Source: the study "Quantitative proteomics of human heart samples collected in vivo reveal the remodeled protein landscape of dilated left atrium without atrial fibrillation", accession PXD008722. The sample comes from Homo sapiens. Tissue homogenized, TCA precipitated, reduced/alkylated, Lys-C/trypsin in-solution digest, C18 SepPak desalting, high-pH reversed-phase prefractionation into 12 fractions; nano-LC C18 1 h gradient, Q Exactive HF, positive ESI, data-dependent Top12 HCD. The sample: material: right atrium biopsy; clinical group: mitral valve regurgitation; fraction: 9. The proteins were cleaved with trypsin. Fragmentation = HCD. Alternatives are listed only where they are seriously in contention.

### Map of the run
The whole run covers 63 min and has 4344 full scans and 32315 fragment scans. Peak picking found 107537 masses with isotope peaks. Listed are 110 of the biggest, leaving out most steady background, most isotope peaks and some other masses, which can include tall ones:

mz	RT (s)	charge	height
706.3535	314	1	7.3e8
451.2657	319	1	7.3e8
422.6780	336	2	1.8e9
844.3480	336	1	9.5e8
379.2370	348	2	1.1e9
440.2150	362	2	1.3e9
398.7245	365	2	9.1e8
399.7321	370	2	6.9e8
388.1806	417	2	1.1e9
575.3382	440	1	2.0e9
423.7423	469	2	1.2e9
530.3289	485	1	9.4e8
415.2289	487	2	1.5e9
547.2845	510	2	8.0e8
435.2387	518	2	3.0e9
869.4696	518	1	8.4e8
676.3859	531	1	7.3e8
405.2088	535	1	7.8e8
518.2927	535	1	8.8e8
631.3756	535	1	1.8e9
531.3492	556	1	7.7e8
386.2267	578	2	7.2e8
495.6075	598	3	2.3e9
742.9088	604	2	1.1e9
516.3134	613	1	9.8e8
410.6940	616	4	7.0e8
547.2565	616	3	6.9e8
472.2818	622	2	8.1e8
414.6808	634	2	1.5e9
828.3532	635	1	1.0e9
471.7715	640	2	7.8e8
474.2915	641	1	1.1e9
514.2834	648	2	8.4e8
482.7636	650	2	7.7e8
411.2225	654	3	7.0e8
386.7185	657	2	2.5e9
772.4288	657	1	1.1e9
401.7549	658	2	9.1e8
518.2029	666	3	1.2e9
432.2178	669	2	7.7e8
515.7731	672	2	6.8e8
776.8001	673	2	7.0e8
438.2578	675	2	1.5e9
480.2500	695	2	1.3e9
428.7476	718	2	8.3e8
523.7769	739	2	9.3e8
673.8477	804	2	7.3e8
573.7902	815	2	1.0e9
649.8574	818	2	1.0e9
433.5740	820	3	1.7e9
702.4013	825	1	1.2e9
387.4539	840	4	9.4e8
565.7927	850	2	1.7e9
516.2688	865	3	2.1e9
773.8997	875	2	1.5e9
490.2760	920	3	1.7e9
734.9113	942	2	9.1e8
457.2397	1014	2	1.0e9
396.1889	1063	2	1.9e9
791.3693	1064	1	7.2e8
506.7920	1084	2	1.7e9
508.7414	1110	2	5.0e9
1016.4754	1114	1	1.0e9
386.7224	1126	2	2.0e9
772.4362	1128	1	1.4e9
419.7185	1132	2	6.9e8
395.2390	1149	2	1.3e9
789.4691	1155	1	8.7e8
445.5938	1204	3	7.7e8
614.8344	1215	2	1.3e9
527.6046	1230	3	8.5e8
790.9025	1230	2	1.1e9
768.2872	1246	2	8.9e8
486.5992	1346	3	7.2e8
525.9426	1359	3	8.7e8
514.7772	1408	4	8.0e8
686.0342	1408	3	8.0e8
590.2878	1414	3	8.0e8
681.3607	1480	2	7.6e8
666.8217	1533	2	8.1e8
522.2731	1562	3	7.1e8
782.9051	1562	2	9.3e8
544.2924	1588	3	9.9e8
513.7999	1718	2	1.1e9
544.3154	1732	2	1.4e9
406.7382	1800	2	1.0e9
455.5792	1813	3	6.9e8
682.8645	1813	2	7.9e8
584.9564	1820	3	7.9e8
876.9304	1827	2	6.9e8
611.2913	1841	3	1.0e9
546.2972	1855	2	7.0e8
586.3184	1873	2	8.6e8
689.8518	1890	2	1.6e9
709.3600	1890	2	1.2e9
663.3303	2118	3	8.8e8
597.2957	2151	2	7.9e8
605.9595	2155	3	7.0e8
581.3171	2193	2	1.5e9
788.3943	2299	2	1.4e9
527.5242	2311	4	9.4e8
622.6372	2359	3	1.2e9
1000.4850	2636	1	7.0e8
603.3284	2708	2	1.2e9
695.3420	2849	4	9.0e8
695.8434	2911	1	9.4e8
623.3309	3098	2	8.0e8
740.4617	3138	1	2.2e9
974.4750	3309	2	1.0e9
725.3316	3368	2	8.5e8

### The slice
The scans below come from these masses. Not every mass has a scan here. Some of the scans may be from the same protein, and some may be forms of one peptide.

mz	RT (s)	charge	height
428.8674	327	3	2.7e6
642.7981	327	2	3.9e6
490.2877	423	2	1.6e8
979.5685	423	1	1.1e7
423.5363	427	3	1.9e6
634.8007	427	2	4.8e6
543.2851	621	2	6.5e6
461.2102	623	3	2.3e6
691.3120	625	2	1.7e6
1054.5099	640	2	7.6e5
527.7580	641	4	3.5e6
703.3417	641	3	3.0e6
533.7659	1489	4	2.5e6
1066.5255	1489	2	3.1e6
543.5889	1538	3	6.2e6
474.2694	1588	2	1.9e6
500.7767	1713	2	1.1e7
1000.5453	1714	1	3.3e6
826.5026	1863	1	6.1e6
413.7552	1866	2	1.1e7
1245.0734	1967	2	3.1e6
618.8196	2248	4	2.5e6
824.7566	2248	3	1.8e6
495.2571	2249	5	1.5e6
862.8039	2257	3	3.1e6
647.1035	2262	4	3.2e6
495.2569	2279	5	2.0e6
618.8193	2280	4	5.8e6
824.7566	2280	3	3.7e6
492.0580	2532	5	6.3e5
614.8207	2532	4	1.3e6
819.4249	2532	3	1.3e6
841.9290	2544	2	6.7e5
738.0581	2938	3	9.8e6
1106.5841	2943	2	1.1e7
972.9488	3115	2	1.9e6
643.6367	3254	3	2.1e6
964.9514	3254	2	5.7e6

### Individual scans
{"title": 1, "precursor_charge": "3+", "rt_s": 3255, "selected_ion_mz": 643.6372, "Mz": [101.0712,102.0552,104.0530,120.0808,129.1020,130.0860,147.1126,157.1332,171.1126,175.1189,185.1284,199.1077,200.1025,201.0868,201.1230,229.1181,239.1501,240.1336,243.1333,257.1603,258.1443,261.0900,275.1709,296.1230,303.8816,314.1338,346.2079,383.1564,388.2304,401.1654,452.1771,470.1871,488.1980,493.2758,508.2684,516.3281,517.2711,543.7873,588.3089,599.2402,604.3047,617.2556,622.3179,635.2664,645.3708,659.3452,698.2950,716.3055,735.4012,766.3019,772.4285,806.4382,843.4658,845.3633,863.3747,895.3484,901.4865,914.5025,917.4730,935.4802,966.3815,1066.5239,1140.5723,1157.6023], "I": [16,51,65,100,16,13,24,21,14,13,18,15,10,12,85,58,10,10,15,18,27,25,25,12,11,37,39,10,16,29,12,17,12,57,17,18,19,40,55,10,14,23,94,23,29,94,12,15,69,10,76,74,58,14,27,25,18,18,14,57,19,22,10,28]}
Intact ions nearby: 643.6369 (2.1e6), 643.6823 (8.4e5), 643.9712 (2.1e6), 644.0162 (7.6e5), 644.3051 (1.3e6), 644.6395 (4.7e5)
First choice: VEPTDSSFMEAIEFAQK - high
Protein: Hydroxyacid-oxoacid transhydrogenase, mitochondrial (ADHFE1, Q8IWW8)
Marked peaks: imm F (120.0808) | y5 (622.3179) | a2 (201.1230) | y7 (806.4382) | y6 (735.4012) | imm M (104.0530) | b2 (229.1181) | y8 (935.4802) | y4 (493.2758) | imm E (102.0552) | y3 (346.2079) | int PTD (314.1338) | int PTDS (401.1654) | b8 (863.3747) | y2-NH3 (258.1443) | y2 (275.1709) | int ME (261.0900) | y1 (147.1126) | int PTDSSF (635.2664) | y9 (1066.5239) | int AI-CO (157.1332) | int AI (185.1284) | y2-H2O (257.1603) | y1-H2O (129.1020) | imm Q (101.0712) | int IE (243.1333) | b7 (716.3055) | int PT (199.1077) | y5-H2O (604.3047) | b8-H2O (845.3633) | int PT-CO (171.1126) | y8-H2O (917.4730) | y1-NH3 (130.0860) | int PTD-H2O (296.1230) | int PTDSS (488.1980) | int EA (201.0868) | b7-H2O (698.2950) | int AQ (200.1025)

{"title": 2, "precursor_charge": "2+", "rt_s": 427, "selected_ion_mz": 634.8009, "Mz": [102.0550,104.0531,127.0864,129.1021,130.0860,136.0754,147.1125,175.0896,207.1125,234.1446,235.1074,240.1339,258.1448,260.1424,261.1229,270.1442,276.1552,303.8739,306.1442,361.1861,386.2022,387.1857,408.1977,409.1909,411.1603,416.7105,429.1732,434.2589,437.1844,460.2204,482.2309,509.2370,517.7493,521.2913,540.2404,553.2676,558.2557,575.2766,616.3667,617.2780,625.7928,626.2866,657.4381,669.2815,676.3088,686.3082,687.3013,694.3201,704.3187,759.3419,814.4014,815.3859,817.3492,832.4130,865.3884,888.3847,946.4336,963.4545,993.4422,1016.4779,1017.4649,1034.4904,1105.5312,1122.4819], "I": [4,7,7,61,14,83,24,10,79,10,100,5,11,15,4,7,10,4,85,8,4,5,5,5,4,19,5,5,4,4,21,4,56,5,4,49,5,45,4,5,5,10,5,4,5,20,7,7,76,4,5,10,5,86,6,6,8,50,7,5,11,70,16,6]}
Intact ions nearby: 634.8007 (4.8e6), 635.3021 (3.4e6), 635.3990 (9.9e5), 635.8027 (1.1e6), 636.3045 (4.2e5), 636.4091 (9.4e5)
First choice: YAAMKEGNQEK - high
Protein: Corrinoid adenosyltransferase MMAB (MMAB, Q96EY8)
Marked peaks: b2 (235.1074) | y7 (832.4130) | b3 (306.1442) | imm Y (136.0754) | a2 (207.1125) | y6 (704.3187) | y9 (1034.4904) | y1-H2O (129.1021) | y9²⁺ (517.7493) | y8 (963.4545) | y10²⁺ (553.2676) | y5 (575.2766) | y1 (147.1125) | y8²⁺ (482.2309) | y6-H2O (686.3082) | y7²⁺ (416.7105) | y10 (1105.5312) | int MK (260.1424) | y1-NH3 (130.0860) | y9-NH3 (1017.4649) | y2-H2O (258.1448) | y2 (276.1552) | y7-NH3 (815.3859) | p-NH3²⁺ (626.2866) | y8-NH3 (946.4336) | b6 (694.3201) | imm M (104.0531) | b9 (993.4422) | b10 (1122.4819) | b8 (865.3884) | y3-NH3 (387.1857) | y7-H2O (814.4014) | y7-NH3²⁺ (408.1977) | b6-H2O (676.3088) | int EGNQ (429.1732) | a4 (409.1909) | y5-NH3 (558.2557) | y9-H2O (1016.4779) | p-H2O²⁺ (625.7928) | b4 (437.1844) | int AMKE (460.2204) | y3-H2O (386.2022) | imm E (102.0550) | y9-NH3²⁺ (509.2370)

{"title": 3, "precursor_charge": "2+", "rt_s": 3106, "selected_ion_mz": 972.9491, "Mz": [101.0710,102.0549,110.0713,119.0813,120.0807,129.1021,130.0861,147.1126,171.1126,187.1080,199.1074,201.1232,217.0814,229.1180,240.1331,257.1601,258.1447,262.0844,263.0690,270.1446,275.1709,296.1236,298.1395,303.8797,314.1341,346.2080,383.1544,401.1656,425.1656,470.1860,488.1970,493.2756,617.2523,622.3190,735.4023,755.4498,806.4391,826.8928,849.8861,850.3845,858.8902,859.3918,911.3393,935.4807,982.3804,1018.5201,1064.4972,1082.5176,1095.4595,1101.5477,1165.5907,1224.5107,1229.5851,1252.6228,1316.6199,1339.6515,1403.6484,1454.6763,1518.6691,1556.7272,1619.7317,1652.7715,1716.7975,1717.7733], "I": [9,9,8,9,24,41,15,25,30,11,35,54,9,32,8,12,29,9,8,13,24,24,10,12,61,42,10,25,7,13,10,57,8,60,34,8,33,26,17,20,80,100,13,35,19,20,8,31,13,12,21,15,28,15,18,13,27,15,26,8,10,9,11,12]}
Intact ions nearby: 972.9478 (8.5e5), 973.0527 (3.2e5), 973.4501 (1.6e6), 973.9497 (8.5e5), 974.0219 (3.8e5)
Compared with scan 1, this peptide measures about 15.99 Da heavier. Shared peaks include scan 1's y1, y2, y3, y4, y5, y6, y7 and y8. Shifted by that mass: that scan's y9 to 1082.5176.
First choice: VEPTDSSFM[+15.9949]EAIEFAQK - high
Protein: Hydroxyacid-oxoacid transhydrogenase, mitochondrial (ADHFE1, Q8IWW8)
Marked peaks: y15²⁺ 13C (859.3918) | y15²⁺ (858.8902) | int PTD (314.1341) | y5 (622.3190) | y4 (493.2756) | a2 (201.1232) | y3 (346.2080) | y1-H2O (129.1021) | y8 (935.4807) | int PT (199.1074) | y6 (735.4023) | y7 (806.4391) | b2 (229.1180) | y9 (1082.5176) | int PT-CO (171.1126) | y2-NH3 (258.1447) | y10 (1229.5851) | y12 (1403.6484) | y13 (1518.6691) | y15-CH4SO²⁺ (826.8928) | y1 (147.1126) | int PTDS (401.1656) | imm F (120.0807) | y2 (275.1709) | int PTD-H2O (296.1236) | y10-CH4SO (1165.5907) | y9-CH4SO (1018.5201) | y15-NH3²⁺ (850.3845) | y11 (1316.6199) | y15-H2O²⁺ (849.8861) | y1-NH3 (130.0861) | y11-CH4SO (1252.6228) | y13-CH4SO (1454.6763) | y12-CH4SO (1339.6515) | y2-H2O (257.1601) | int PTDSS (488.1970) | y14 (1619.7317) | int TD (217.0814) | imm E (102.0549) | y15-CH4SO (1652.7715) | imm Q (101.0710) | y9-H2O (1064.4972)

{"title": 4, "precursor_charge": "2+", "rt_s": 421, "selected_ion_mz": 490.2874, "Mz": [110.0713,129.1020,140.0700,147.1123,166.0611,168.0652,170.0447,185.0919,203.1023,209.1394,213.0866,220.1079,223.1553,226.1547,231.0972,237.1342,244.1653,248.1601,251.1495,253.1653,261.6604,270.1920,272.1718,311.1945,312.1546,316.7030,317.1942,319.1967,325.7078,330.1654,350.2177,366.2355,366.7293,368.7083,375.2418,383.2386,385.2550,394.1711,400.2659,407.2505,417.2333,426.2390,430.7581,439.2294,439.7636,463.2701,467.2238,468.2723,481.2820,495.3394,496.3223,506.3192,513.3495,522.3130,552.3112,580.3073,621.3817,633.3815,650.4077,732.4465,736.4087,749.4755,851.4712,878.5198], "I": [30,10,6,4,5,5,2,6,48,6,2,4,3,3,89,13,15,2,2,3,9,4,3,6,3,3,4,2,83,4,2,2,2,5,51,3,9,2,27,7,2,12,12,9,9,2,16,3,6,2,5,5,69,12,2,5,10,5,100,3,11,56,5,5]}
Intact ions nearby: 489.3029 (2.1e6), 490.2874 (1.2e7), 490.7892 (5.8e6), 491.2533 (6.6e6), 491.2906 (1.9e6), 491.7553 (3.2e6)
First choice: TEVHIRPK - high
Protein: Cytosol aminopeptidase (LAP3, P28838)
Marked peaks: y5 (650.4077) | b2 (231.0972) | y5²⁺ (325.7078) | y4 (513.3495) | y6 (749.4755) | y6²⁺ (375.2418) | a2 (203.1023) | imm H (110.0713) | y3 (400.2659) | b4 (467.2238) | y2 (244.1653) | int VH (237.1342) | y7-H2O²⁺ (430.7581) | b6 (736.4087) | y1-H2O (129.1020) | a4 (439.2294) | y7²⁺ (439.7636) | int HIR (407.2505) | p-H2O²⁺ (481.2820) | int VH-CO (209.1394) | y5-NH3 (633.3815) | y7 (878.5198) | b5 (580.3073) | int VHIR (506.3192) | b6²⁺ (368.7083) | y4-NH3 (496.3223) | int IR (270.1920) | b3 (330.1654) | y1 (147.1123) | y5-NH3²⁺ (317.1942) | y2-H2O (226.1547) | int HI-CO (223.1553) | y6-NH3 (732.4465) | b3-H2O (312.1546) | y3-NH3 (383.2386) | int HI (251.1495) | b7²⁺ (417.2333) | int VHI (350.2177) | a5 (552.3112) | b2-H2O (213.0866) | y4-H2O (495.3394) | y6-NH3²⁺ (366.7293)

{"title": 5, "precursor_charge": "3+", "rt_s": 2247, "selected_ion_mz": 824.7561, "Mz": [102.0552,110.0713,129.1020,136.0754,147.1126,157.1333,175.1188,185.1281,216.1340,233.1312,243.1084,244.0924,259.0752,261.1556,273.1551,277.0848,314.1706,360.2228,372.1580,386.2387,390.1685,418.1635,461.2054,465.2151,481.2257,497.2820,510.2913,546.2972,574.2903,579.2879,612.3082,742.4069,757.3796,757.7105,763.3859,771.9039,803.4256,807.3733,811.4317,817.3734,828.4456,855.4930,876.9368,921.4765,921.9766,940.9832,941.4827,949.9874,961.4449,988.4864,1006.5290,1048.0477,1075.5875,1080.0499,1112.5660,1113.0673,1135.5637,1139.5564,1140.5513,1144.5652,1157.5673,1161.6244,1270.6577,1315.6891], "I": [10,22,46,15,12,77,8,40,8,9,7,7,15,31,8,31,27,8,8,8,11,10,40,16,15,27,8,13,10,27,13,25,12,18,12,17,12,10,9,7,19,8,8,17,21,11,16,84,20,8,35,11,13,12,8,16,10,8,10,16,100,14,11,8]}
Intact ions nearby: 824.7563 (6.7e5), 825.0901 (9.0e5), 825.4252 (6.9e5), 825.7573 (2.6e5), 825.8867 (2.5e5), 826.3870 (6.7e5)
First choice: AIEM[+15.9949]LGGELGSKIPVHPN[+0.9840]DHVNK - fairly high
Protein: Fumarate hydratase, mitochondrial (FH, P07954)
Marked peaks: y10 (1157.5673) | y18²⁺ (949.9874) | a2 (157.1333) | y1-H2O (129.1020) | b4 (461.2054) | b2 (185.1281) | y19²⁺ (1006.5290) | int EM[+15.9949] (277.0848) | y2 (261.1556) | b3 (314.1706) | y4 (497.2820) | y10²⁺ (579.2879) | imm H (110.0713) | b18-H2O²⁺ (921.9766) | y8 (961.4449) | y15²⁺ (828.4456) | y14²⁺ (771.9039) | y17²⁺ (921.4765) | y18-NH3²⁺ (941.4827) | y21-CH4SO²⁺ 13C (1113.0673) | y21²⁺ (1144.5652) | int EM[+15.9949]-H2O (259.0752) | y8²⁺ (481.2257) | a5 (546.2972) | y5 (612.3082) | y20²⁺ (1080.0499) | y1 (147.1126) | p-CH4SO³⁺ (803.4256) | y14-NH3²⁺ (763.3859) | int IEM[+15.9949] (390.1685) | y11 (1270.6577) | y20-CH4SO²⁺ (1048.0477) | y18-H2O²⁺ (940.9832) | y10-NH3 (1140.5513) | b5 (574.2903) | y21-H2O²⁺ (1135.5637) | imm E (102.0552) | y21-CH4SO²⁺ (1112.5660) | b13 (1315.6891) | b5-CH4SO (510.2913) | y3 (360.2228) | int IEM[+15.9949]-H2O (372.1580) | int SK (216.1340) | int GSK (273.1551) | int LGSK (386.2387) | y10-H2O (1139.5564) | b19²⁺ (988.4864) | b8 (817.3734) | int GGE (244.0924)

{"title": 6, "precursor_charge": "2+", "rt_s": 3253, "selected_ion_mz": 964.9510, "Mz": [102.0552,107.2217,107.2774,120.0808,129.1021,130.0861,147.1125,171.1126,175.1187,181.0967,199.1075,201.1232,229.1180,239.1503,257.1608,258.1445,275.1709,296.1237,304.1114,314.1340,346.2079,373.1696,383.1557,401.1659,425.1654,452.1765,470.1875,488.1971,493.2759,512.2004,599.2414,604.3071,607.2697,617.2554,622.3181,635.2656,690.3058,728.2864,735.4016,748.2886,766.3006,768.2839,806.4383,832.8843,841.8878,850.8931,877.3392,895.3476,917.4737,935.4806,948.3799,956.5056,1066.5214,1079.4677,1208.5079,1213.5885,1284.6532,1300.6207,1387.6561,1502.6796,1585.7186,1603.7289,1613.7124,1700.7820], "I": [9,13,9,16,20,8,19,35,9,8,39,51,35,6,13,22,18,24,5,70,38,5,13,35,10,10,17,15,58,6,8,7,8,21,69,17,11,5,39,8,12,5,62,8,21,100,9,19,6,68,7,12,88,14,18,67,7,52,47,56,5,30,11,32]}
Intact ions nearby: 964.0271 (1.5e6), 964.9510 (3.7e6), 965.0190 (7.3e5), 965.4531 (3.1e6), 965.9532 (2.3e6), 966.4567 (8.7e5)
Same neutral mass as scan 1, in a different charge state and at about the same time. The peaks in common include that scan's y2, y3, y4, y5, y6, y7, y8 and y9.
First choice: VEPTDSSFMEAIEFAQK - high
Protein: Hydroxyacid-oxoacid transhydrogenase, mitochondrial (ADHFE1, Q8IWW8)
Marked peaks: y15²⁺ (850.8931) | y9 (1066.5214) | int PTD (314.1340) | y5 (622.3181) | y8 (935.4806) | y10 (1213.5885) | y7 (806.4383) | y4 (493.2759) | y13 (1502.6796) | y11 (1300.6207) | a2 (201.1232) | y12 (1387.6561) | y6 (735.4016) | int PT (199.1075) | y3 (346.2079) | int PT-CO (171.1126) | b2 (229.1180) | int PTDS (401.1659) | y15 (1700.7820) | y14 (1603.7289) | int PTD-H2O (296.1237) | y2-NH3 (258.1445) | y15-H2O²⁺ (841.8878) | y1-H2O (129.1021) | y1 (147.1125) | y2 (275.1709) | int PTDSSF (635.2656) | imm F (120.0808) | int PTDSS (488.1971) | y2-H2O (257.1608) | imm E (102.0552) | int PT-H2O (181.0967) | y1-NH3 (130.0861) | y5-H2O (604.3071) | y8-H2O (917.4737) | y14-H2O (1585.7186) | int TDS (304.1114)

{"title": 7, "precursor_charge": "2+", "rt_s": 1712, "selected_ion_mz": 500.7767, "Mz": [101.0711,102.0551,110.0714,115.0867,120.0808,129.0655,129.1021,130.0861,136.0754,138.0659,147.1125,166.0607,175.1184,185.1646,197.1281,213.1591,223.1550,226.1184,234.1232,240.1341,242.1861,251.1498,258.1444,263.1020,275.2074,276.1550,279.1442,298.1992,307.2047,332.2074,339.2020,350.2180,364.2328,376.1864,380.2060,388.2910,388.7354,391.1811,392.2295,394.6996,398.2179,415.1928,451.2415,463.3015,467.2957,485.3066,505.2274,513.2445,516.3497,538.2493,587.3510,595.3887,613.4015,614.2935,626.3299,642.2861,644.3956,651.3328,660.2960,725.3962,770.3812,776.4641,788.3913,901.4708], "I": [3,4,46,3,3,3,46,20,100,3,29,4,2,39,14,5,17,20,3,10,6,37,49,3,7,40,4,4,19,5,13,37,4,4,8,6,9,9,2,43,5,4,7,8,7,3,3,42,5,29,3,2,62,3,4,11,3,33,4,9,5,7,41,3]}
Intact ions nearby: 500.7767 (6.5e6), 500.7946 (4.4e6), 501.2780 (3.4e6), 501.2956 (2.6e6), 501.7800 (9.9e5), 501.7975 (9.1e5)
First choice: VIHLFDEK - high
Protein: Translation initiation factor IF-3, mitochondrial (MTIF3, Q9H2K0)
Marked peaks: y2-H2O (258.1444) | y1-H2O (129.1021) | imm H (110.0714) | y6²⁺ (394.6996) | int HLFD (513.2445) | y6 (788.3913) | y2 (276.1550) | a2 (185.1646) | int IH (251.1498) | b3 (350.2180) | y5 (651.3328) | y4 (538.2493) | y1 (147.1125) | y1-NH3 (130.0861) | int IH-CO (223.1550) | y3 (391.1811) | b6 (725.3962) | b4 (463.3015) | y7²⁺ (451.2415) | int HLF (398.2179) | y6-H2O (770.3812) | b3-H2O (332.2074) | b2 (213.1591) | int LFD (376.1864) | imm E (102.0551) | int IHL (364.2328) | y7 (901.4708) | int FD (263.1020) | imm F (120.0808) | int LFDE (505.2274)

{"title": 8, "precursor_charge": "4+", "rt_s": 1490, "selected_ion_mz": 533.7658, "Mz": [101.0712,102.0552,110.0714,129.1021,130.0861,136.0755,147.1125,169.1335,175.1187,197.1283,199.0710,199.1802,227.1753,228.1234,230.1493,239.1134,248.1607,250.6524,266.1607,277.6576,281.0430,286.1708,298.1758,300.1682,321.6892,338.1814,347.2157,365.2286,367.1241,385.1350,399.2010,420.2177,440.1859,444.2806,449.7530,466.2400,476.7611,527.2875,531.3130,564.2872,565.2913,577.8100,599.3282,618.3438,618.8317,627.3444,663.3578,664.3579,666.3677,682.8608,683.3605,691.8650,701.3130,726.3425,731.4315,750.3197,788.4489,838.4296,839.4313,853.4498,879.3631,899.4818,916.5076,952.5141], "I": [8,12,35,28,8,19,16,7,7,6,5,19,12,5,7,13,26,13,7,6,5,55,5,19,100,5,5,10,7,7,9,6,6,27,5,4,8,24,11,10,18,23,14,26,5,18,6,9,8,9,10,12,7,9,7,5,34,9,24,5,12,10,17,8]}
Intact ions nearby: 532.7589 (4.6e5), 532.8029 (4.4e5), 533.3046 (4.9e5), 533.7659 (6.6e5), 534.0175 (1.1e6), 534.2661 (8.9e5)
First choice: HKVYAC[+47.9847]EVTHQGLSSPVTK - fairly high
Protein: Immunoglobulin kappa light chain (P0DOX7) (or a close relative)
Marked peaks: imm H (110.0714) | y8 (788.4489) | y1-H2O (129.1021) | y4 (444.2806) | y6 (618.3438) | y2 (248.1607) | y10²⁺ (527.2875) | y11²⁺ (577.8100) | b5²⁺ (300.1682) | imm Y (136.0755) | y12²⁺ (627.3444) | y9 (916.5076) | y1 (147.1125) | b5 (599.3282) | int TH (239.1134) | y13²⁺ (691.8650) | imm E (102.0552) | b7 (879.3631) | y5 (531.3130) | b3 (365.2286) | y13-H2O²⁺ 13C (683.3605) | y9-NH3 (899.4818) | y13-H2O²⁺ (682.8608) | y1-NH3 (130.0861) | imm Q (101.0712) | b2 (266.1607) | int PV-CO (169.1335) | b12²⁺ (701.3130) | y2-H2O (230.1493) | y7 (731.4315) | int PV (197.1283) | b7²⁺ (440.1859) | int VTH (338.1814) | int PVT (298.1758) | int C[+47.9847]E (281.0430) | b6 (750.3197) | b3-H2O (347.2157) | y9-H2O²⁺ (449.7530) | y12-NH3²⁺ (618.8317) | int VTHQ (466.2400)

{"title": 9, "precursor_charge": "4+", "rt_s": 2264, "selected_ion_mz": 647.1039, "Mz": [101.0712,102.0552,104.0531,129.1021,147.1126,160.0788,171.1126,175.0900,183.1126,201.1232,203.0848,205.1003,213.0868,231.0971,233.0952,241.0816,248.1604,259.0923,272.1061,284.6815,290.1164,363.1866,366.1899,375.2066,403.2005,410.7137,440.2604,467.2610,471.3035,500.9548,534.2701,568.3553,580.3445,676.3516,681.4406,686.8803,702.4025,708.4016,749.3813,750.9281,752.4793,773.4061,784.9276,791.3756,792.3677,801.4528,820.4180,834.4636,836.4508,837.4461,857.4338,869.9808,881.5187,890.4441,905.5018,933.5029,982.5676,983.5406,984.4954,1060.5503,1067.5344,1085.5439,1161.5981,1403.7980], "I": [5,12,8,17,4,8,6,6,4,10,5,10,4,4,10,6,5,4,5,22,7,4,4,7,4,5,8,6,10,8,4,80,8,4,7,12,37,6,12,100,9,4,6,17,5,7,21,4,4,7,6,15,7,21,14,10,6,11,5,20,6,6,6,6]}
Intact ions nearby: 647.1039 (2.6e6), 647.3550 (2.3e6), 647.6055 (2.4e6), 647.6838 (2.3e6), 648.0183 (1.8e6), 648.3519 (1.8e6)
First choice: EVKQLQEETPPGGPLTEALPPARK - fairly high
Protein: NADH dehydrogenase [ubiquinone] 1 beta subcomplex subunit 9 (NDUFB9, Q9Y6M9)
Marked peaks: y15²⁺ (750.9281) | y5 (568.3553) | y14²⁺ (702.4025) | y5²⁺ (284.6815) | y1-H2O (129.1021) | a1 (102.0552) | y4 (471.3035) | a2 (201.1232) | y7 (752.4793) | b5-H2O (580.3445) | y15³⁺ (500.9548) | y8 (881.5187) | y16²⁺ (801.4528) | y6 (681.4406) | b7-H2O (837.4461) | b6-H2O (708.4016) | y14 (1403.7980) | y9 (982.5676) | b9-H2O (1067.5344) | int EE-H2O (241.0816) | b4-H2O (467.2610) | b9 (1085.5439) | imm Q (101.0712) | b8 (984.4954) | int ET (231.0971) | y1 (147.1126) | int ET-H2O (213.0868) | b9-H2O²⁺ (534.2701) | int EE (259.0923)

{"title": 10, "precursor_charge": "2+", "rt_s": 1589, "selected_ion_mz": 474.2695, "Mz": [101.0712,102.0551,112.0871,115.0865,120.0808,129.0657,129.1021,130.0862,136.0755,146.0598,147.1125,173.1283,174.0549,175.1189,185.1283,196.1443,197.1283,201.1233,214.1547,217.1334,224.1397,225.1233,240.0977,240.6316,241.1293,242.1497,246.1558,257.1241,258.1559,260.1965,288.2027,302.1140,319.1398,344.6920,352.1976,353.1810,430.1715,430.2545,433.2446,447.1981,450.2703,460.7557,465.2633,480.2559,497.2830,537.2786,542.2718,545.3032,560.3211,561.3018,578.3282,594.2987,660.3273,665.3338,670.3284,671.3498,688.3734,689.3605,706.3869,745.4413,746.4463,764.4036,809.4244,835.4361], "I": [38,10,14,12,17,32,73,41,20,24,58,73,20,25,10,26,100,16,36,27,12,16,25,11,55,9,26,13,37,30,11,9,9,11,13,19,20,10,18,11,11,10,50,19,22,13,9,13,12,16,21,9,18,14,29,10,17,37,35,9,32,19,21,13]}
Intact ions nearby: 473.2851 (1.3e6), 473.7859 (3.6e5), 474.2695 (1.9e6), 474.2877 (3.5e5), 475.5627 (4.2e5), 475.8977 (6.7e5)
First choice: QIQQW[+3.9949]IK - fairly high
Protein: Translation initiation factor IF-3, mitochondrial (MTIF3, Q9H2K0)
Marked peaks: y1-H2O (129.1021) | y1 (147.1125) | p-H2O²⁺ (465.2633) | y1-NH3 (130.0862) | a1 (101.0712) | y5-NH3 (689.3605) | a2 (214.1547) | y5 (706.3869) | y2 (260.1965) | b5-H2O (670.3284) | y4 (578.3282) | b3-NH3 (353.1810) | b4-H2O (480.2559) | y3-NH3 (433.2446) | b2-NH3 (225.1233) | y4-NH3 (561.3018) | b3-H2O (352.1976) | y4-H2O (560.3211) | b2-H2O (224.1397) | y3 (450.2703) | int QQW[+3.9949] (447.1981) | b2 (242.1497)

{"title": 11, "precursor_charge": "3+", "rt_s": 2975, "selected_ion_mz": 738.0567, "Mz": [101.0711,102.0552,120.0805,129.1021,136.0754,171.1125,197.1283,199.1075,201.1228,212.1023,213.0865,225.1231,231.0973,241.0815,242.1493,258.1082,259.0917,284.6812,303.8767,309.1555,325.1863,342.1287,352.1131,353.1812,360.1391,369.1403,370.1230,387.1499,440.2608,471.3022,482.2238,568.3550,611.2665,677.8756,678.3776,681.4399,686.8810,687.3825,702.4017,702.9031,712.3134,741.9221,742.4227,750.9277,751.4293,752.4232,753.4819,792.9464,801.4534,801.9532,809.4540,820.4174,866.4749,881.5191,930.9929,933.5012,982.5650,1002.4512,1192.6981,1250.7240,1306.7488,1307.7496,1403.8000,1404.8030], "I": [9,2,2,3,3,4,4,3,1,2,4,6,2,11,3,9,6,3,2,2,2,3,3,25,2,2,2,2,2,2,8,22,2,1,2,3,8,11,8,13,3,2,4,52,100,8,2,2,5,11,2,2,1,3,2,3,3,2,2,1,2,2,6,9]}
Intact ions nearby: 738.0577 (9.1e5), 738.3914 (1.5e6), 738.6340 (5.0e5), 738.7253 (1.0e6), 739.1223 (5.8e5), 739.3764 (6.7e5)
Compared with scan 9, the neutral mass is about 373.24 Da lighter. Shared peaks include scan 9's y5²⁺, y6, y8, y9, y14, y14²⁺, y15²⁺ and y16²⁺. Shifted by that mass: scan 9's b8 to 611.2665 (b5 here), b9 to 712.3134 (b6 here).
First choice: [-17.0265]-QLQEETPPGGPLTEALPPARK - high
Protein: NADH dehydrogenase [ubiquinone] 1 beta subcomplex subunit 9 (NDUFB9, Q9Y6M9)
Marked peaks: y15²⁺ (750.9277) | b3 (353.1812) | y5 (568.3550) | y14²⁺ 13C (702.9031) | y14 13C (1404.8030) | imm Q (101.0711) | b4 (482.2238) | y14²⁺ (702.4017) | y14 (1403.8000) | b2 (225.1231) | y16²⁺ (801.4534) | a2 (197.1283) | y15-NH3²⁺ (742.4227) | int EET-H2O (342.1287) | y8 (881.5191) | y5²⁺ (284.6812) | y1-H2O (129.1021) | b6 (712.3134) | y6 (681.4399) | y9 (982.5650) | y11 (1192.6981) | y13 13C (1307.7496) | y13 (1306.7488) | y4 (471.3022) | int QEE (387.1499) | int QEE-H2O (369.1403) | int EET (360.1391) | b5 (611.2665) | b10-H2O (1002.4512) | int PPGG (309.1555) | imm E (102.0552) | a3 (325.1863) | y15-H2O²⁺ (741.9221) | y16-NH3²⁺ (792.9464) | int PGG (212.1023)

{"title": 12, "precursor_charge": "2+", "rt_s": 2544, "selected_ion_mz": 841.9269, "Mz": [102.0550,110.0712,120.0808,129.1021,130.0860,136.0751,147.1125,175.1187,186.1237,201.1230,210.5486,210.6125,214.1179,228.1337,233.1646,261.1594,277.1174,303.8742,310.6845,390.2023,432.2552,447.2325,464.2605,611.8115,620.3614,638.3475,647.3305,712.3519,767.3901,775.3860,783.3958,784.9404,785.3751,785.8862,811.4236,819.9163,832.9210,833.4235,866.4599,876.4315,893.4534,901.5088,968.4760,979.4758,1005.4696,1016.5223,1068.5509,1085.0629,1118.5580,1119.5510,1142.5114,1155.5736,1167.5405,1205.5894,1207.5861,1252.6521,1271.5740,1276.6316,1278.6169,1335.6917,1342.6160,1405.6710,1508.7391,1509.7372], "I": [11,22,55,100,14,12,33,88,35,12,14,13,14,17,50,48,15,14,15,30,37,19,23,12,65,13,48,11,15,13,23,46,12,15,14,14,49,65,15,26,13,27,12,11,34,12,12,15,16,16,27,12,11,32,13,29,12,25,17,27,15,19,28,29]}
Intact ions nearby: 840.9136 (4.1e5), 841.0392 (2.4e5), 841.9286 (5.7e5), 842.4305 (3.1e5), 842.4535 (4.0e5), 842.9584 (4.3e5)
First choice: LFEASIETGDRVW[+3.9949]R - fairly high
Protein: Cytosol aminopeptidase (LAP3, P28838)
Marked peaks: y1 (175.1187) | y4 (620.3614) | p-H2O²⁺ 13C (833.4235) | imm F (120.0808) | a2 (233.1646) | p-H2O²⁺ (832.9210) | y11²⁺ (647.3305) | b2 (261.1594) | y8-NH3 (1005.4696) | y10-NH3 (1205.5894) | b3 (390.2023) | b13 13C (1509.7372) | b13 (1508.7391) | y7-NH3 (876.4315) | y11-NH3 (1276.6316) | y3 (464.2605) | y12-NH3 (1405.6710) | y7²⁺ (447.2325) | y9-NH3 (1118.5580) | int FE (277.1174) | y7 (893.4534) | y6-NH3 (775.3860) | y10²⁺ (611.8115) | int SI (201.1230) | imm E (102.0550)

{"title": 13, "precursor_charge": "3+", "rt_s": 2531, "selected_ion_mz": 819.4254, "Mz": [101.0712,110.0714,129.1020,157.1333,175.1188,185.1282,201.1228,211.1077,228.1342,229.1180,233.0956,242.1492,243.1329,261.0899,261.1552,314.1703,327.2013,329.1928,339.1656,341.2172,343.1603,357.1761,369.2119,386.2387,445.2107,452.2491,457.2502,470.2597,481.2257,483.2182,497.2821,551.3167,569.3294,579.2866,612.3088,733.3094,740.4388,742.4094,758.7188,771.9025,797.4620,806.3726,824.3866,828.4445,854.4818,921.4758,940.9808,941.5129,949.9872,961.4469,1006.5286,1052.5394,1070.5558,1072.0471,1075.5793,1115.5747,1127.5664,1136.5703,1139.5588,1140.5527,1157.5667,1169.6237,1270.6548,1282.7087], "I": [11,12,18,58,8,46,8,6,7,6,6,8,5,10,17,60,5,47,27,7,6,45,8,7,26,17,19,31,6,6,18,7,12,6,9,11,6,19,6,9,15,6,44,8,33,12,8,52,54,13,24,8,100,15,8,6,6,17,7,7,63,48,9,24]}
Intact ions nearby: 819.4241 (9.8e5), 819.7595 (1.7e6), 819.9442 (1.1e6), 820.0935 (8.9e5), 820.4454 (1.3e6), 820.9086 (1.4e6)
Relative to scan 5, this peptide measures about 15.99 Da lighter. The peaks in common include that scan's y10, y10²⁺, y11, y14²⁺, y15²⁺, y17²⁺, y18²⁺ and y19²⁺. Moved by the same mass, divided by the ion's charge: scan 5's b4 to 445.2107, y20²⁺ to 1072.0471, y21²⁺ to 1136.5703.
First choice: AIEMLGGELGSKIPVHPN[+0.9840]DHVNK - high
Protein: Fumarate hydratase, mitochondrial (FH, P07954)
Marked peaks: y10 (1157.5667) | b3 (314.1703) | a2 (157.1333) | y18²⁺ (949.9872) | b2 (185.1282) | int LGGE (357.1761) | y7 (824.3866) | b4 (445.2107) | y19²⁺ (1006.5286) | y4 (497.2821) | y1-H2O (129.1020) | y2 (261.1552) | y21²⁺ (1136.5703) | y20²⁺ (1072.0471) | y8 (961.4469) | imm H (110.0714) | y17²⁺ (921.4758) | int EM (261.0899) | y11 (1270.6548) | y14²⁺ (771.9025) | y5 (612.3088) | y18-H2O²⁺ (940.9808) | y15²⁺ (828.4445) | int LGSK (386.2387) | y10-H2O 13C (1140.5527) | y10-H2O (1139.5588) | int LGG (228.1342) | y7-H2O (806.3726) | y10²⁺ (579.2866) | y8²⁺ (481.2257) | y21-H2O²⁺ (1127.5664) | int EM-CO (233.0956) | int IE (243.1329)

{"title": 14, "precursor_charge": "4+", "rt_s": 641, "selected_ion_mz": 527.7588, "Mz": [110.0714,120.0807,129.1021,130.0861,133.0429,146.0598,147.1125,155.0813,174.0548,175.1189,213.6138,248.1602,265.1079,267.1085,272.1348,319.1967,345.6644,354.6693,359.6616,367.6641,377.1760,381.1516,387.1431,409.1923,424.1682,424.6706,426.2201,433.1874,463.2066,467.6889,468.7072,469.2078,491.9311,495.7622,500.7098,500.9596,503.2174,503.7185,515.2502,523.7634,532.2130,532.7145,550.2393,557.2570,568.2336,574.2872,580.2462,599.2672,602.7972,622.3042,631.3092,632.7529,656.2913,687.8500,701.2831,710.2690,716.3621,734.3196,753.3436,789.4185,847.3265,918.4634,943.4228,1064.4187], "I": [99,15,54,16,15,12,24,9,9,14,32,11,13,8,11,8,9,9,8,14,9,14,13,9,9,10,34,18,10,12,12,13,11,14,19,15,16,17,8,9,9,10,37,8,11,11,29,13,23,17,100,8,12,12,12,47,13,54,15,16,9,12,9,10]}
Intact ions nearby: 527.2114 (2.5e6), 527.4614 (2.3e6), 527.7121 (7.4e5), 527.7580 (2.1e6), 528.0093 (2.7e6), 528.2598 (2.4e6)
First choice: AQHQDPGLGGTQEGARGEATK - high
Protein: DnaJ homolog subfamily B member 2 (DNAJB2, P25686)
Marked peaks: y13²⁺ (631.3092) | imm H (110.0714) | y1-H2O (129.1021) | b7 (734.3196) | b5 (580.2462) | y1 (147.1125) | y12²⁺ (602.7972) | y13-H2O²⁺ (622.3042) | y1-NH3 (130.0861) | y8 (789.4185) | int HQD (381.1516) | b7²⁺ (367.6641) | y15²⁺ (716.3621) | y14²⁺ (687.8500) | y9 (918.4634) | y11²⁺ (574.2872) | y2 (248.1602) | y10²⁺ (523.7634) | int PG (155.0813) | y3 (319.1967) | y10-NH3²⁺ (515.2502)

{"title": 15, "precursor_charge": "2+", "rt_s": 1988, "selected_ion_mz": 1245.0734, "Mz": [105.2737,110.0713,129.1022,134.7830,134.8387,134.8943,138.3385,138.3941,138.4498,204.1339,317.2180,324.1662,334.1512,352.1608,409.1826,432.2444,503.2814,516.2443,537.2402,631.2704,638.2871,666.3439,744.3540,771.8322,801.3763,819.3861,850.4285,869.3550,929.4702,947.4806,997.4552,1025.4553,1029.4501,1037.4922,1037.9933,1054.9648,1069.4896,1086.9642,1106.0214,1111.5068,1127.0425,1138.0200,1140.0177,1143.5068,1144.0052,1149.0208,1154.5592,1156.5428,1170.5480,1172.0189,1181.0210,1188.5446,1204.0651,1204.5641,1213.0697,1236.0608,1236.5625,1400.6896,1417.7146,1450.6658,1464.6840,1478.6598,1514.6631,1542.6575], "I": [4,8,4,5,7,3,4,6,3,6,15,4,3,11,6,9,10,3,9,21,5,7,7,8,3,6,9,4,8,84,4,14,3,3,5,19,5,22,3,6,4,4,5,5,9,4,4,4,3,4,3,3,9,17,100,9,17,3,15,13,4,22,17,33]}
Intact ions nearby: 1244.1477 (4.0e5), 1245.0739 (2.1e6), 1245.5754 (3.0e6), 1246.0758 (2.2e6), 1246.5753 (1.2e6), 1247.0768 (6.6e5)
First choice: [+42.0106]-ATHGQTC[+57.0215]ARPM[+15.9949]C[+57.0215]IPPSYADLGK - high
Protein: Non-selective voltage-gated ion channel VDAC2 (VDAC2, P45880)
Marked peaks: p-CH4SO²⁺ (1213.0697) | y9 (947.4806) | b13 (1542.6575) | b13-CH4SO (1478.6598) | b19²⁺ (1086.9642) | int PPSYAD (631.2704) | a13 (1514.6631) | p-NH3²⁺ (1236.5625) | y3 (317.2180) | b9 (1025.4553) | b3 (352.1608) | y5 (503.2814) | y8 (850.4285) | y4 (432.2444) | p-H2O²⁺ (1236.0608) | b20²⁺ 13C (1144.0052) | b5 (537.2402) | y9-H2O (929.4702) | b13²⁺ (771.8322) | imm H (110.0713) | y6 (666.3439) | b4 (409.1826) | y2 (204.1339) | y19-CH4SO²⁺ 13C (1037.9933) | b6 (638.2871) | y19²⁺ (1069.4896) | b20²⁺ (1143.5068) | a9 (997.4552) | y20²⁺ (1138.0200) | b8 (869.3550) | y21-CH4SO²⁺ (1156.5428) | a3 (324.1662) | y13 (1464.6840) | b21²⁺ (1172.0189) | y1-H2O (129.1022) | y20-CH4SO²⁺ (1106.0214) | y19-CH4SO²⁺ (1037.4922) | y21²⁺ (1188.5446) | b18²⁺ (1029.4501) | y13-CH4SO (1400.6896) | int PPSYA (516.2443) | b3-H2O (334.1512)

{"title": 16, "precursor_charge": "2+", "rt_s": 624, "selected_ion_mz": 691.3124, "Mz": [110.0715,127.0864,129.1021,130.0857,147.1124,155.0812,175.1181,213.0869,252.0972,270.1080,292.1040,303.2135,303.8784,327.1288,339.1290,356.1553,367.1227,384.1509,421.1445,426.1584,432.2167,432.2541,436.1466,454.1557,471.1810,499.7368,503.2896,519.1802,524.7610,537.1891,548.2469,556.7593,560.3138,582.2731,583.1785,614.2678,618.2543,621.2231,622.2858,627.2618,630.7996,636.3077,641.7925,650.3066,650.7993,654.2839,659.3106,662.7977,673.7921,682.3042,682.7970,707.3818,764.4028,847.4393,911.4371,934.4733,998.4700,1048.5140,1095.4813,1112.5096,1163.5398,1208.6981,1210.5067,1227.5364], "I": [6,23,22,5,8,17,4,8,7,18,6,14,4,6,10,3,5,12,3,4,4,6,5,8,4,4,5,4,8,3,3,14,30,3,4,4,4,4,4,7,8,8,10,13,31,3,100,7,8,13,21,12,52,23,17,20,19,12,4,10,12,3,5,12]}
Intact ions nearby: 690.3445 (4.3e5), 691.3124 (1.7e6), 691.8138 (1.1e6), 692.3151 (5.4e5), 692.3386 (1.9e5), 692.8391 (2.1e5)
First choice: GPDNSM[+15.9949]GFGAERK - high
Protein: Cold shock domain-containing protein E1 (CSDE1, O75534)
Marked peaks: p-CH4SO²⁺ (659.3106) | y7 (764.4028) | y5 (560.3138) | a2 (127.0864) | y8-CH4SO (847.4393) | y1-H2O (129.1021) | p-NH3²⁺ (682.7970) | y9-CH4SO (934.4733) | y9 (998.4700) | b3 (270.1080) | b2 (155.0812) | y8 (911.4371) | y10²⁺ (556.7593) | y2 (303.2135) | p-H2O²⁺ (682.3042) | y6 (707.3818) | y11-CH4SO (1163.5398) | y10-CH4SO (1048.5140) | b4 (384.1509) | y11 (1227.5364) | y10 (1112.5096) | y10-CH4SO²⁺ (524.7610) | int PD (213.0869) | y12-CH4SO²⁺ (630.7996) | y1 (147.1124) | b5-NH3 (454.1557) | y12²⁺ (662.7977) | b3-H2O (252.0972) | int PDN (327.1288) | y3 (432.2541) | y11-NH3 (1210.5067) | y4 (503.2896) | y1-NH3 (130.0857) | b4-NH3 (367.1227) | y11²⁺ (614.2678) | y10-NH3 (1095.4813) | b12²⁺ (618.2543) | b5 (471.1810) | y9²⁺ (499.7368) | y11-CH4SO²⁺ (582.2731) | y12-NH3²⁺ (654.2839) | a4 (356.1553) | y10-NH3²⁺ (548.2469)

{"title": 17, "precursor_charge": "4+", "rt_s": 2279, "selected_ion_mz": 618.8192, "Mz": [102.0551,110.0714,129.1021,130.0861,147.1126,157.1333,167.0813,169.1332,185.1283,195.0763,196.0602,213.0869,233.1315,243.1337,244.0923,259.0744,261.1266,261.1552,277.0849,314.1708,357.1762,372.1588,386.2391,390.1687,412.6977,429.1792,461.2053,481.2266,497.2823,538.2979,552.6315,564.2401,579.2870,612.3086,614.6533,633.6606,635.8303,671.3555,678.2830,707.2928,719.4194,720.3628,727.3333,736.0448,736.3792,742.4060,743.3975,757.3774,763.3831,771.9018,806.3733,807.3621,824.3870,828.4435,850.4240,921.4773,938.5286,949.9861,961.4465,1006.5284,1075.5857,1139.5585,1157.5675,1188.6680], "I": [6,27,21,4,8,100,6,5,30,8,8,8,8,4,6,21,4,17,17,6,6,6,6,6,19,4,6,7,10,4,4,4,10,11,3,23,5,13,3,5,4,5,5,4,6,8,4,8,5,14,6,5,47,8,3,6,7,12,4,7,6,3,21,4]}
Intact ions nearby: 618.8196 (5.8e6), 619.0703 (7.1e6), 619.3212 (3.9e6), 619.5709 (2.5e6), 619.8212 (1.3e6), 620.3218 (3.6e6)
Same neutral mass as scan 5, in a different charge state. Recurring here: that scan's y8²⁺, y10, y10²⁺, y14²⁺, y15²⁺, y17²⁺, y18²⁺ and y19²⁺.
First choice: AIEM[+15.9949]LGGELGSKIPVHPN[+0.9840]DHVNK - high
Protein: Fumarate hydratase, mitochondrial (FH, P07954)
Marked peaks: a2 (157.1333) | y7 (824.3870) | b2 (185.1283) | imm H (110.0714) | y18³⁺ (633.6606) | y1-H2O (129.1021) | int EM[+15.9949]-H2O (259.0744) | y10 (1157.5675) | y7²⁺ (412.6977) | y2 (261.1552) | int EM[+15.9949] (277.0849) | y14²⁺ (771.9018) | y19³⁺ (671.3555) | y18²⁺ (949.9861) | y5 (612.3086) | y10²⁺ (579.2870) | y4 (497.2823) | y1 (147.1126) | y15²⁺ (828.4435) | int PN[+0.9840] (213.0869) | int M[+15.9949]L-CO (233.1315) | y19²⁺ (1006.5284) | y8²⁺ (481.2266) | b3 (314.1708) | y7-H2O (806.3733) | int LGSK (386.2391) | imm E (102.0551) | y17²⁺ (921.4773) | int LGGE (357.1762) | int IEM[+15.9949]-H2O (372.1588) | int GGE (244.0923) | b4 (461.2053) | int IEM[+15.9949] (390.1687) | y6 (727.3333) | y7-NH3 (807.3621) | y20³⁺ (720.3628) | y21³⁺ (763.3831) | y11²⁺ (635.8303) | y8 (961.4465) | y13²⁺ (743.3975) | y1-NH3 (130.0861) | int PN[+0.9840]DHV (564.2401) | int M[+15.9949]L (261.1266) | int IE (243.1337) | y15³⁺ (552.6315) | y17³⁺ (614.6533) | y10-H2O (1139.5585) | int PN[+0.9840]DHVN (678.2830)

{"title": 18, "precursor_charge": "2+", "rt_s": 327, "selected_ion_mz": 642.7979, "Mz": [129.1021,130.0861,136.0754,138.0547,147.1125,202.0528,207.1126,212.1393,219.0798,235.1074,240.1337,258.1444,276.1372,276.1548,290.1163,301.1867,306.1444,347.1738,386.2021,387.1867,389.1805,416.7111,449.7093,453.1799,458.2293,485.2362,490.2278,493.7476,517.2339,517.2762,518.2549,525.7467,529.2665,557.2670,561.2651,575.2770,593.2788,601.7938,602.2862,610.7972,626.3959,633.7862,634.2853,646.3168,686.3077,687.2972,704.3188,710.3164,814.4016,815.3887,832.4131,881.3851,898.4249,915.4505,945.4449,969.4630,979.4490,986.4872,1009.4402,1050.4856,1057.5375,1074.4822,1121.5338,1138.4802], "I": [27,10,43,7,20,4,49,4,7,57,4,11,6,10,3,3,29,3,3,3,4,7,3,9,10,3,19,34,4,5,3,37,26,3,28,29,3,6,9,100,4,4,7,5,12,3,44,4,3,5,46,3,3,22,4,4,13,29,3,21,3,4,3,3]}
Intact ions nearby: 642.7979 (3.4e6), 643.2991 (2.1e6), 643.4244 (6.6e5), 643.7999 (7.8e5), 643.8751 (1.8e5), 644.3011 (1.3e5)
Against scan 2, this peptide measures about 15.99 Da heavier. Shared peaks include that scan's b2, b3, y1, y2, y5, y6, y7 and y7²⁺. Moved by the same mass: scan 2's b4 to 453.1799, b6 to 710.3164, b8 to 881.3851, b9 to 1009.4402, b10 to 1138.4802.
First choice: YAAM[+15.9949]KEGNQEK - high
Protein: Corrinoid adenosyltransferase MMAB (MMAB, Q96EY8)
Marked peaks: p-CH4SO²⁺ (610.7972) | b2 (235.1074) | a2 (207.1126) | y7 (832.4131) | y6 (704.3188) | imm Y (136.0754) | y9²⁺ (525.7467) | y9-CH4SO²⁺ (493.7476) | b3 (306.1444) | y5 (575.2770) | y9-CH4SO (986.4872) | y10²⁺ (561.2651) | y1-H2O (129.1021) | y10-CH4SO²⁺ (529.2665) | y8-CH4SO (915.4505) | y9 (1050.4856) | y1 (147.1125) | y8²⁺ (490.2278) | y8 (979.4490) | y6-H2O (686.3077) | y2-H2O (258.1444) | y8-CH4SO²⁺ (458.2293) | y2 (276.1548) | y1-NH3 (130.0861) | b4 (453.1799) | p-NH3²⁺ (634.2853) | y7²⁺ (416.7111) | int AM[+15.9949] (219.0798) | int M[+15.9949]K (276.1372) | b5-CH4SO (517.2762) | b6-CH4SO (646.3168) | y7-NH3 (815.3887) | b6 (710.3164) | b9-CH4SO (945.4449) | p-H2O²⁺ (633.7862) | b10-CH4SO (1074.4822) | y9-NH3²⁺ (517.2339) | b4-CH4SO (389.1805) | b9 (1009.4402) | y3-NH3 (387.1867) | b10 (1138.4802) | y4 (518.2549) | b8 (881.3851) | int AM[+15.9949]K (347.1738) | y6-NH3 (687.2972) | int AAM[+15.9949] (290.1163) | y3-H2O (386.2021) | y5-H2O (557.2670) | y7-H2O (814.4016)

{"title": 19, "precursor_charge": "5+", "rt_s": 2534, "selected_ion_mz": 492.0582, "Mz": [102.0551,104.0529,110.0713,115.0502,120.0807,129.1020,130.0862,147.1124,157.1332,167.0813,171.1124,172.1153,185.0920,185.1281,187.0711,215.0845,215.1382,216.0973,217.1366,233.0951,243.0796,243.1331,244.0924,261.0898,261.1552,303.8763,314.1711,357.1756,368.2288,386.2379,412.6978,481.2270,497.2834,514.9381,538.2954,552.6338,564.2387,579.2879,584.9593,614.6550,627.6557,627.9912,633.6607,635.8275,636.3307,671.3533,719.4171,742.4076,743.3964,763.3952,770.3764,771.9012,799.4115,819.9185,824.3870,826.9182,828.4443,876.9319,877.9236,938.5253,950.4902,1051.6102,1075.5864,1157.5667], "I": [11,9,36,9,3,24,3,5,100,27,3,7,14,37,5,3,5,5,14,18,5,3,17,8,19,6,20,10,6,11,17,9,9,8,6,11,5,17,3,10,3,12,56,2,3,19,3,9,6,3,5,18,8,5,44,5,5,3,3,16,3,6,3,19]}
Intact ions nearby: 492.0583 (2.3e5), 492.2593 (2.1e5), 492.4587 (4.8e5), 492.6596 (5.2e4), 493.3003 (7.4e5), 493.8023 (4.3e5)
The same neutral mass as scan 13, in a different charge state and at about the same time. The peaks in common include that scan's y2, y4, y7, y8²⁺, y10, y10²⁺, y14²⁺ and y15²⁺.
First choice: AIEMLGGELGSKIPVHPN[+0.9840]DHVNK - fairly high
Protein: Fumarate hydratase, mitochondrial (FH, P07954)
Marked peaks: a2 (157.1332) | y18³⁺ (633.6607) | y7 (824.3870) | b2 (185.1281) | imm H (110.0713) | y1-H2O (129.1020) | b3 (314.1711) | y2 (261.1552) | y19³⁺ (671.3533) | y10 (1157.5667) | int EM-CO (233.0951) | y14²⁺ (771.9012) | y10²⁺ (579.2879) | y7²⁺ (412.6978) | int GGE (244.0924) | y15³⁺ (552.6338) | int LGSK (386.2379) | imm E (102.0551) | y17³⁺ (614.6550) | int LGGE (357.1756) | imm M (104.0529) | y4 (497.2834) | int GG (115.0502) | y8²⁺ (481.2270) | int EM (261.0898) | y14³⁺ (514.9381) | y13²⁺ (743.3964) | y15²⁺ (828.4443) | int IE-CO (215.1382) | int GE (187.0711) | int PN[+0.9840]DHV (564.2387) | y1 (147.1124) | int EM-H2O (243.0796) | int IE (243.1331) | int LG (171.1124) | y14-NH3²⁺ (763.3952) | y1-NH3 (130.0862) | y11²⁺ 13C (636.3307) | y11²⁺ (635.8275)

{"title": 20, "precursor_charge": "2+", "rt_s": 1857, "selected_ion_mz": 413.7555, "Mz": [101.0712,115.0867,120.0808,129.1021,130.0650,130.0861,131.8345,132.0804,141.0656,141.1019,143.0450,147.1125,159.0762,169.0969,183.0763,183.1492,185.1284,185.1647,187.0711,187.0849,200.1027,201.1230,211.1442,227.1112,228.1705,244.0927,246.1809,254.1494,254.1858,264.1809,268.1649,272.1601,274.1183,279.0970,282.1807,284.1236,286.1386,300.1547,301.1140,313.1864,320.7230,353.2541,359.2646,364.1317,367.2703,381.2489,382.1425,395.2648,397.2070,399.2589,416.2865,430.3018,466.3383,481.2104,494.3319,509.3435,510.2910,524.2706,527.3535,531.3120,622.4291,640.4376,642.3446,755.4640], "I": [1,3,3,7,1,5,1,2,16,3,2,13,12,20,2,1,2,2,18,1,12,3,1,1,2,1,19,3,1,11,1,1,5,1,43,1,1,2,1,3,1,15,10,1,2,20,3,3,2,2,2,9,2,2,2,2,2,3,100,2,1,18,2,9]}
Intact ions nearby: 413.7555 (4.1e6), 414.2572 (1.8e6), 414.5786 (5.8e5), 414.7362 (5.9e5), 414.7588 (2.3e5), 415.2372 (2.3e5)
First choice: ADIPALVK - high
Protein: Hydroxyacid-oxoacid transhydrogenase, mitochondrial (ADHFE1, Q8IWW8)
Marked peaks: y5 (527.3535) | int IPA (282.1807) | int PALV (381.2489) | int PA (169.0969) | y2 (246.1809) | y6 (640.4376) | b2 (187.0711) | y1 (147.1125) | a2 (159.0762) | y5²⁺ (264.1809) | y3 (359.2646) | y7 (755.4640) | y4 (430.3018) | y1-H2O (129.1021) | y1-NH3 (130.0861) | int PA-CO (141.1019) | int IPAL (395.2648) | y2-H2O (228.1705) | b4 (397.2070) | b3 (300.1547) | int AL (185.1284) | y6²⁺ (320.7230) | a3 (272.1601) | int IP (211.1442) | int IP-CO (183.1492)

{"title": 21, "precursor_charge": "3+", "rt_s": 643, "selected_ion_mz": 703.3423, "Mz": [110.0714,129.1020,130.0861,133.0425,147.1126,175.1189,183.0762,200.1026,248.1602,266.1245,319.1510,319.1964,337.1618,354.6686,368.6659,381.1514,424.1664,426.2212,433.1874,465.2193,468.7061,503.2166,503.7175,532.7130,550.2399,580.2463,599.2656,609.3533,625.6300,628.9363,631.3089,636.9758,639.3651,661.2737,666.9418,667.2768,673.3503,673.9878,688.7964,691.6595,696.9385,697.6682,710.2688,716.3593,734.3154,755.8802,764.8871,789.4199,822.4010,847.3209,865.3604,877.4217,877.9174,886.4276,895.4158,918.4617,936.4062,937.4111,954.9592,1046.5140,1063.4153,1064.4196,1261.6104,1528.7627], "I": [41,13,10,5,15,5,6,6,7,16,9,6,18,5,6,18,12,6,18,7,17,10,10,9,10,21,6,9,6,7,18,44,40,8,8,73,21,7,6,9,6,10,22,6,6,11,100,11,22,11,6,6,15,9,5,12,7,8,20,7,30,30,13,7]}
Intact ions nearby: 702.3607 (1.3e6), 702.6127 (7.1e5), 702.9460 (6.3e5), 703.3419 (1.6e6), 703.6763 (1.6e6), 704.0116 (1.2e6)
Same neutral mass as scan 14, at another charge and at about the same time. The peaks in common include scan 14's b7, y1, y2, y3, y8, y9, y13²⁺ and y15²⁺.
First choice: AQHQDPGLGGTQEGARGEATK - high
Protein: DnaJ homolog subfamily B member 2 (DNAJB2, P25686)
Marked peaks: y16²⁺ (764.8871) | y19³⁺ (636.9758) | imm H (110.0714) | y17²⁺ (822.4010) | b5 (580.2463) | y19²⁺ (954.9592) | b3 (337.1618) | int HQD (381.1514) | y13²⁺ (631.3089) | int QH (266.1245) | y1 (147.1126) | y18-NH3²⁺ (877.9174) | y1-H2O (129.1020) | y13 (1261.6104) | y9 (918.4617) | y16-H2O²⁺ (755.8802) | y8 (789.4199) | y1-NH3 (130.0861) | p-NH3³⁺ (697.6682) | b3-H2O (319.1510) | y18²⁺ (886.4276) | b4 (465.2193) | y2 (248.1602) | y16 (1528.7627) | y10 (1046.5140) | b2 (200.1026) | y15²⁺ (716.3593) | b2-NH3 (183.0762) | y18-H2O²⁺ (877.4217) | y3 (319.1964) | b7 (734.3154) | b18²⁺ (895.4158)

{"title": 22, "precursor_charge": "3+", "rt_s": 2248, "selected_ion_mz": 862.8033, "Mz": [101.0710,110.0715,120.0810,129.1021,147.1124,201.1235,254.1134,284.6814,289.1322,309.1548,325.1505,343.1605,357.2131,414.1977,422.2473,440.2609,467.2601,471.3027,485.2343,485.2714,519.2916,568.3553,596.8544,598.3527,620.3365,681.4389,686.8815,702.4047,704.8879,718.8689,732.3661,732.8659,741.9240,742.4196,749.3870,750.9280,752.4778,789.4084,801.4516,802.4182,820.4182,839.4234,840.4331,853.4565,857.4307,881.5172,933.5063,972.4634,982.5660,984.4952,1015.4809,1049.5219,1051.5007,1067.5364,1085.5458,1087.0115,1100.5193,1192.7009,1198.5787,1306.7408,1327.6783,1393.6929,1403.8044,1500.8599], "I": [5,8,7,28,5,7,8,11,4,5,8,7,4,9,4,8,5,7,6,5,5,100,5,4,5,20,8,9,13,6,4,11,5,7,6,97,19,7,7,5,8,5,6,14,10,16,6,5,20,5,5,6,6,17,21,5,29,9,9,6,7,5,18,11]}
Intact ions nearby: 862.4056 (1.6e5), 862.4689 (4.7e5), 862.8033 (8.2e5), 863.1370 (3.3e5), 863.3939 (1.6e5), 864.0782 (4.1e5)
First choice: EVKQLQEETPPGGPLTEALPPARK isolated at M+1 - high
Protein: NADH dehydrogenase [ubiquinone] 1 beta subcomplex subunit 9 (NDUFB9, Q9Y6M9)
Marked peaks: y5 (568.3553) | y15²⁺ (750.9280) | y1-H2O (129.1021) | b9 (1085.5458) | y6 (681.4389) | y9 (982.5660) | y7 (752.4778) | y14 (1403.8044) | b9-H2O (1067.5364) | y8 (881.5172) | y5²⁺ (284.6814) | y15 (1500.8599) | y11 (1192.7009) | y14²⁺ (702.4047) | y15-NH3²⁺ (742.4196) | y16²⁺ (801.4516) | a2 (201.1235) | y4 (471.3027) | y13 (1306.7408) | int PPGGPL (519.2916) | int PPGG (309.1548) | b13 (1393.6929) | b4-H2O (467.2601) | y11²⁺ (596.8544) | y1 (147.1124) | y15-H2O²⁺ (741.9240) | b15²⁺ (802.4182) | b4 (485.2714) | b8 (984.4952) | imm Q (101.0710) | b5 (598.3527) | b3 (357.2131) | int PPAR (422.2473)

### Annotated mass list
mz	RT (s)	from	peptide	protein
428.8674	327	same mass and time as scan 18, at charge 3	YAAM[+15.9949]KEGNQEK	MMAB
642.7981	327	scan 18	YAAM[+15.9949]KEGNQEK	MMAB
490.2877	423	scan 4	TEVHIRPK	LAP3
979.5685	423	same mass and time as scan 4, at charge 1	TEVHIRPK	LAP3
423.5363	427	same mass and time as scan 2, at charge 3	YAAMKEGNQEK	MMAB
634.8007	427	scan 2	YAAMKEGNQEK	MMAB
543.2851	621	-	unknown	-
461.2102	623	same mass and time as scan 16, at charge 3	GPDNSM[+15.9949]GFGAERK	CSDE1
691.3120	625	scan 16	GPDNSM[+15.9949]GFGAERK	CSDE1
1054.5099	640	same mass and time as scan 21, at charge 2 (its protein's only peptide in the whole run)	AQHQDPGLGGTQEGARGEATK	DNAJB2 (rests on one peptide)
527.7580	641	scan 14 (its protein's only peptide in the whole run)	AQHQDPGLGGTQEGARGEATK	DNAJB2 (rests on one peptide)
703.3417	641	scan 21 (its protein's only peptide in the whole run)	AQHQDPGLGGTQEGARGEATK	DNAJB2 (rests on one peptide)
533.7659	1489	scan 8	HKVYAC[+47.9847]EVTHQGLSSPVTK	Immunoglobulin kappa light chain (P0DOX7) (or a close relative)
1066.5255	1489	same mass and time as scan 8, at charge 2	HKVYAC[+47.9847]EVTHQGLSSPVTK	Immunoglobulin kappa light chain (P0DOX7) (or a close relative)
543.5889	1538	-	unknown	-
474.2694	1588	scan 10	QIQQW[+3.9949]IK	MTIF3
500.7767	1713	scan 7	VIHLFDEK	MTIF3
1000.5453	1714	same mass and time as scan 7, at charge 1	VIHLFDEK	MTIF3
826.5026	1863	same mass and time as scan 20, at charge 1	ADIPALVK	ADHFE1
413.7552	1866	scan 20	ADIPALVK	ADHFE1
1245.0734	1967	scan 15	[+42.0106]-ATHGQTC[+57.0215]ARPM[+15.9949]C[+57.0215]IPPSYADLGK	VDAC2
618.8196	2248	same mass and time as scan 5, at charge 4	AIEM[+15.9949]LGGELGSKIPVHPN[+0.9840]DHVNK	FH
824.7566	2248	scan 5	AIEM[+15.9949]LGGELGSKIPVHPN[+0.9840]DHVNK	FH
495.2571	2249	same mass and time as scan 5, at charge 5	AIEM[+15.9949]LGGELGSKIPVHPN[+0.9840]DHVNK	FH
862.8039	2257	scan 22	EVKQLQEETPPGGPLTEALPPARK isolated at M+1	NDUFB9
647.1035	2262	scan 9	EVKQLQEETPPGGPLTEALPPARK	NDUFB9
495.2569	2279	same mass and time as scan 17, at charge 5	AIEM[+15.9949]LGGELGSKIPVHPN[+0.9840]DHVNK	FH
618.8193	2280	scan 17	AIEM[+15.9949]LGGELGSKIPVHPN[+0.9840]DHVNK	FH
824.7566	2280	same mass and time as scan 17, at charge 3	AIEM[+15.9949]LGGELGSKIPVHPN[+0.9840]DHVNK	FH
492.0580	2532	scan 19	AIEMLGGELGSKIPVHPN[+0.9840]DHVNK	FH
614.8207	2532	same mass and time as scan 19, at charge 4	AIEMLGGELGSKIPVHPN[+0.9840]DHVNK	FH
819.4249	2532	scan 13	AIEMLGGELGSKIPVHPN[+0.9840]DHVNK	FH
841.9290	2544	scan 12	LFEASIETGDRVW[+3.9949]R	LAP3
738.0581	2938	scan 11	[-17.0265]-QLQEETPPGGPLTEALPPARK	NDUFB9
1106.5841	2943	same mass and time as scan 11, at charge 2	[-17.0265]-QLQEETPPGGPLTEALPPARK	NDUFB9
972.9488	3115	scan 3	VEPTDSSFM[+15.9949]EAIEFAQK	ADHFE1
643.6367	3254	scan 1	VEPTDSSFMEAIEFAQK	ADHFE1
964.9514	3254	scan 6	VEPTDSSFMEAIEFAQK	ADHFE1

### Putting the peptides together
- Scans 1, 3, 6 and 20: 2 peptides of Hydroxyacid-oxoacid transhydrogenase, mitochondrial (ADHFE1, Q8IWW8). These scans cover residues 112-128 and 428-435 of its 467 residues.
- Scans 4 and 12: 2 peptides of Cytosol aminopeptidase (LAP3, P28838). These scans cover residues 230-237 and 418-431 of its 519 residues.
- Scans 7 and 10: 2 peptides of Translation initiation factor IF-3, mitochondrial (MTIF3, Q9H2K0). These scans cover residues 86-93 and 178-184 of its 278 residues.
- Scans 9, 11 and 22: 2 peptides of NADH dehydrogenase [ubiquinone] 1 beta subcomplex subunit 9 (NDUFB9, Q9Y6M9). These scans cover residues 136-159 of its 179 residues.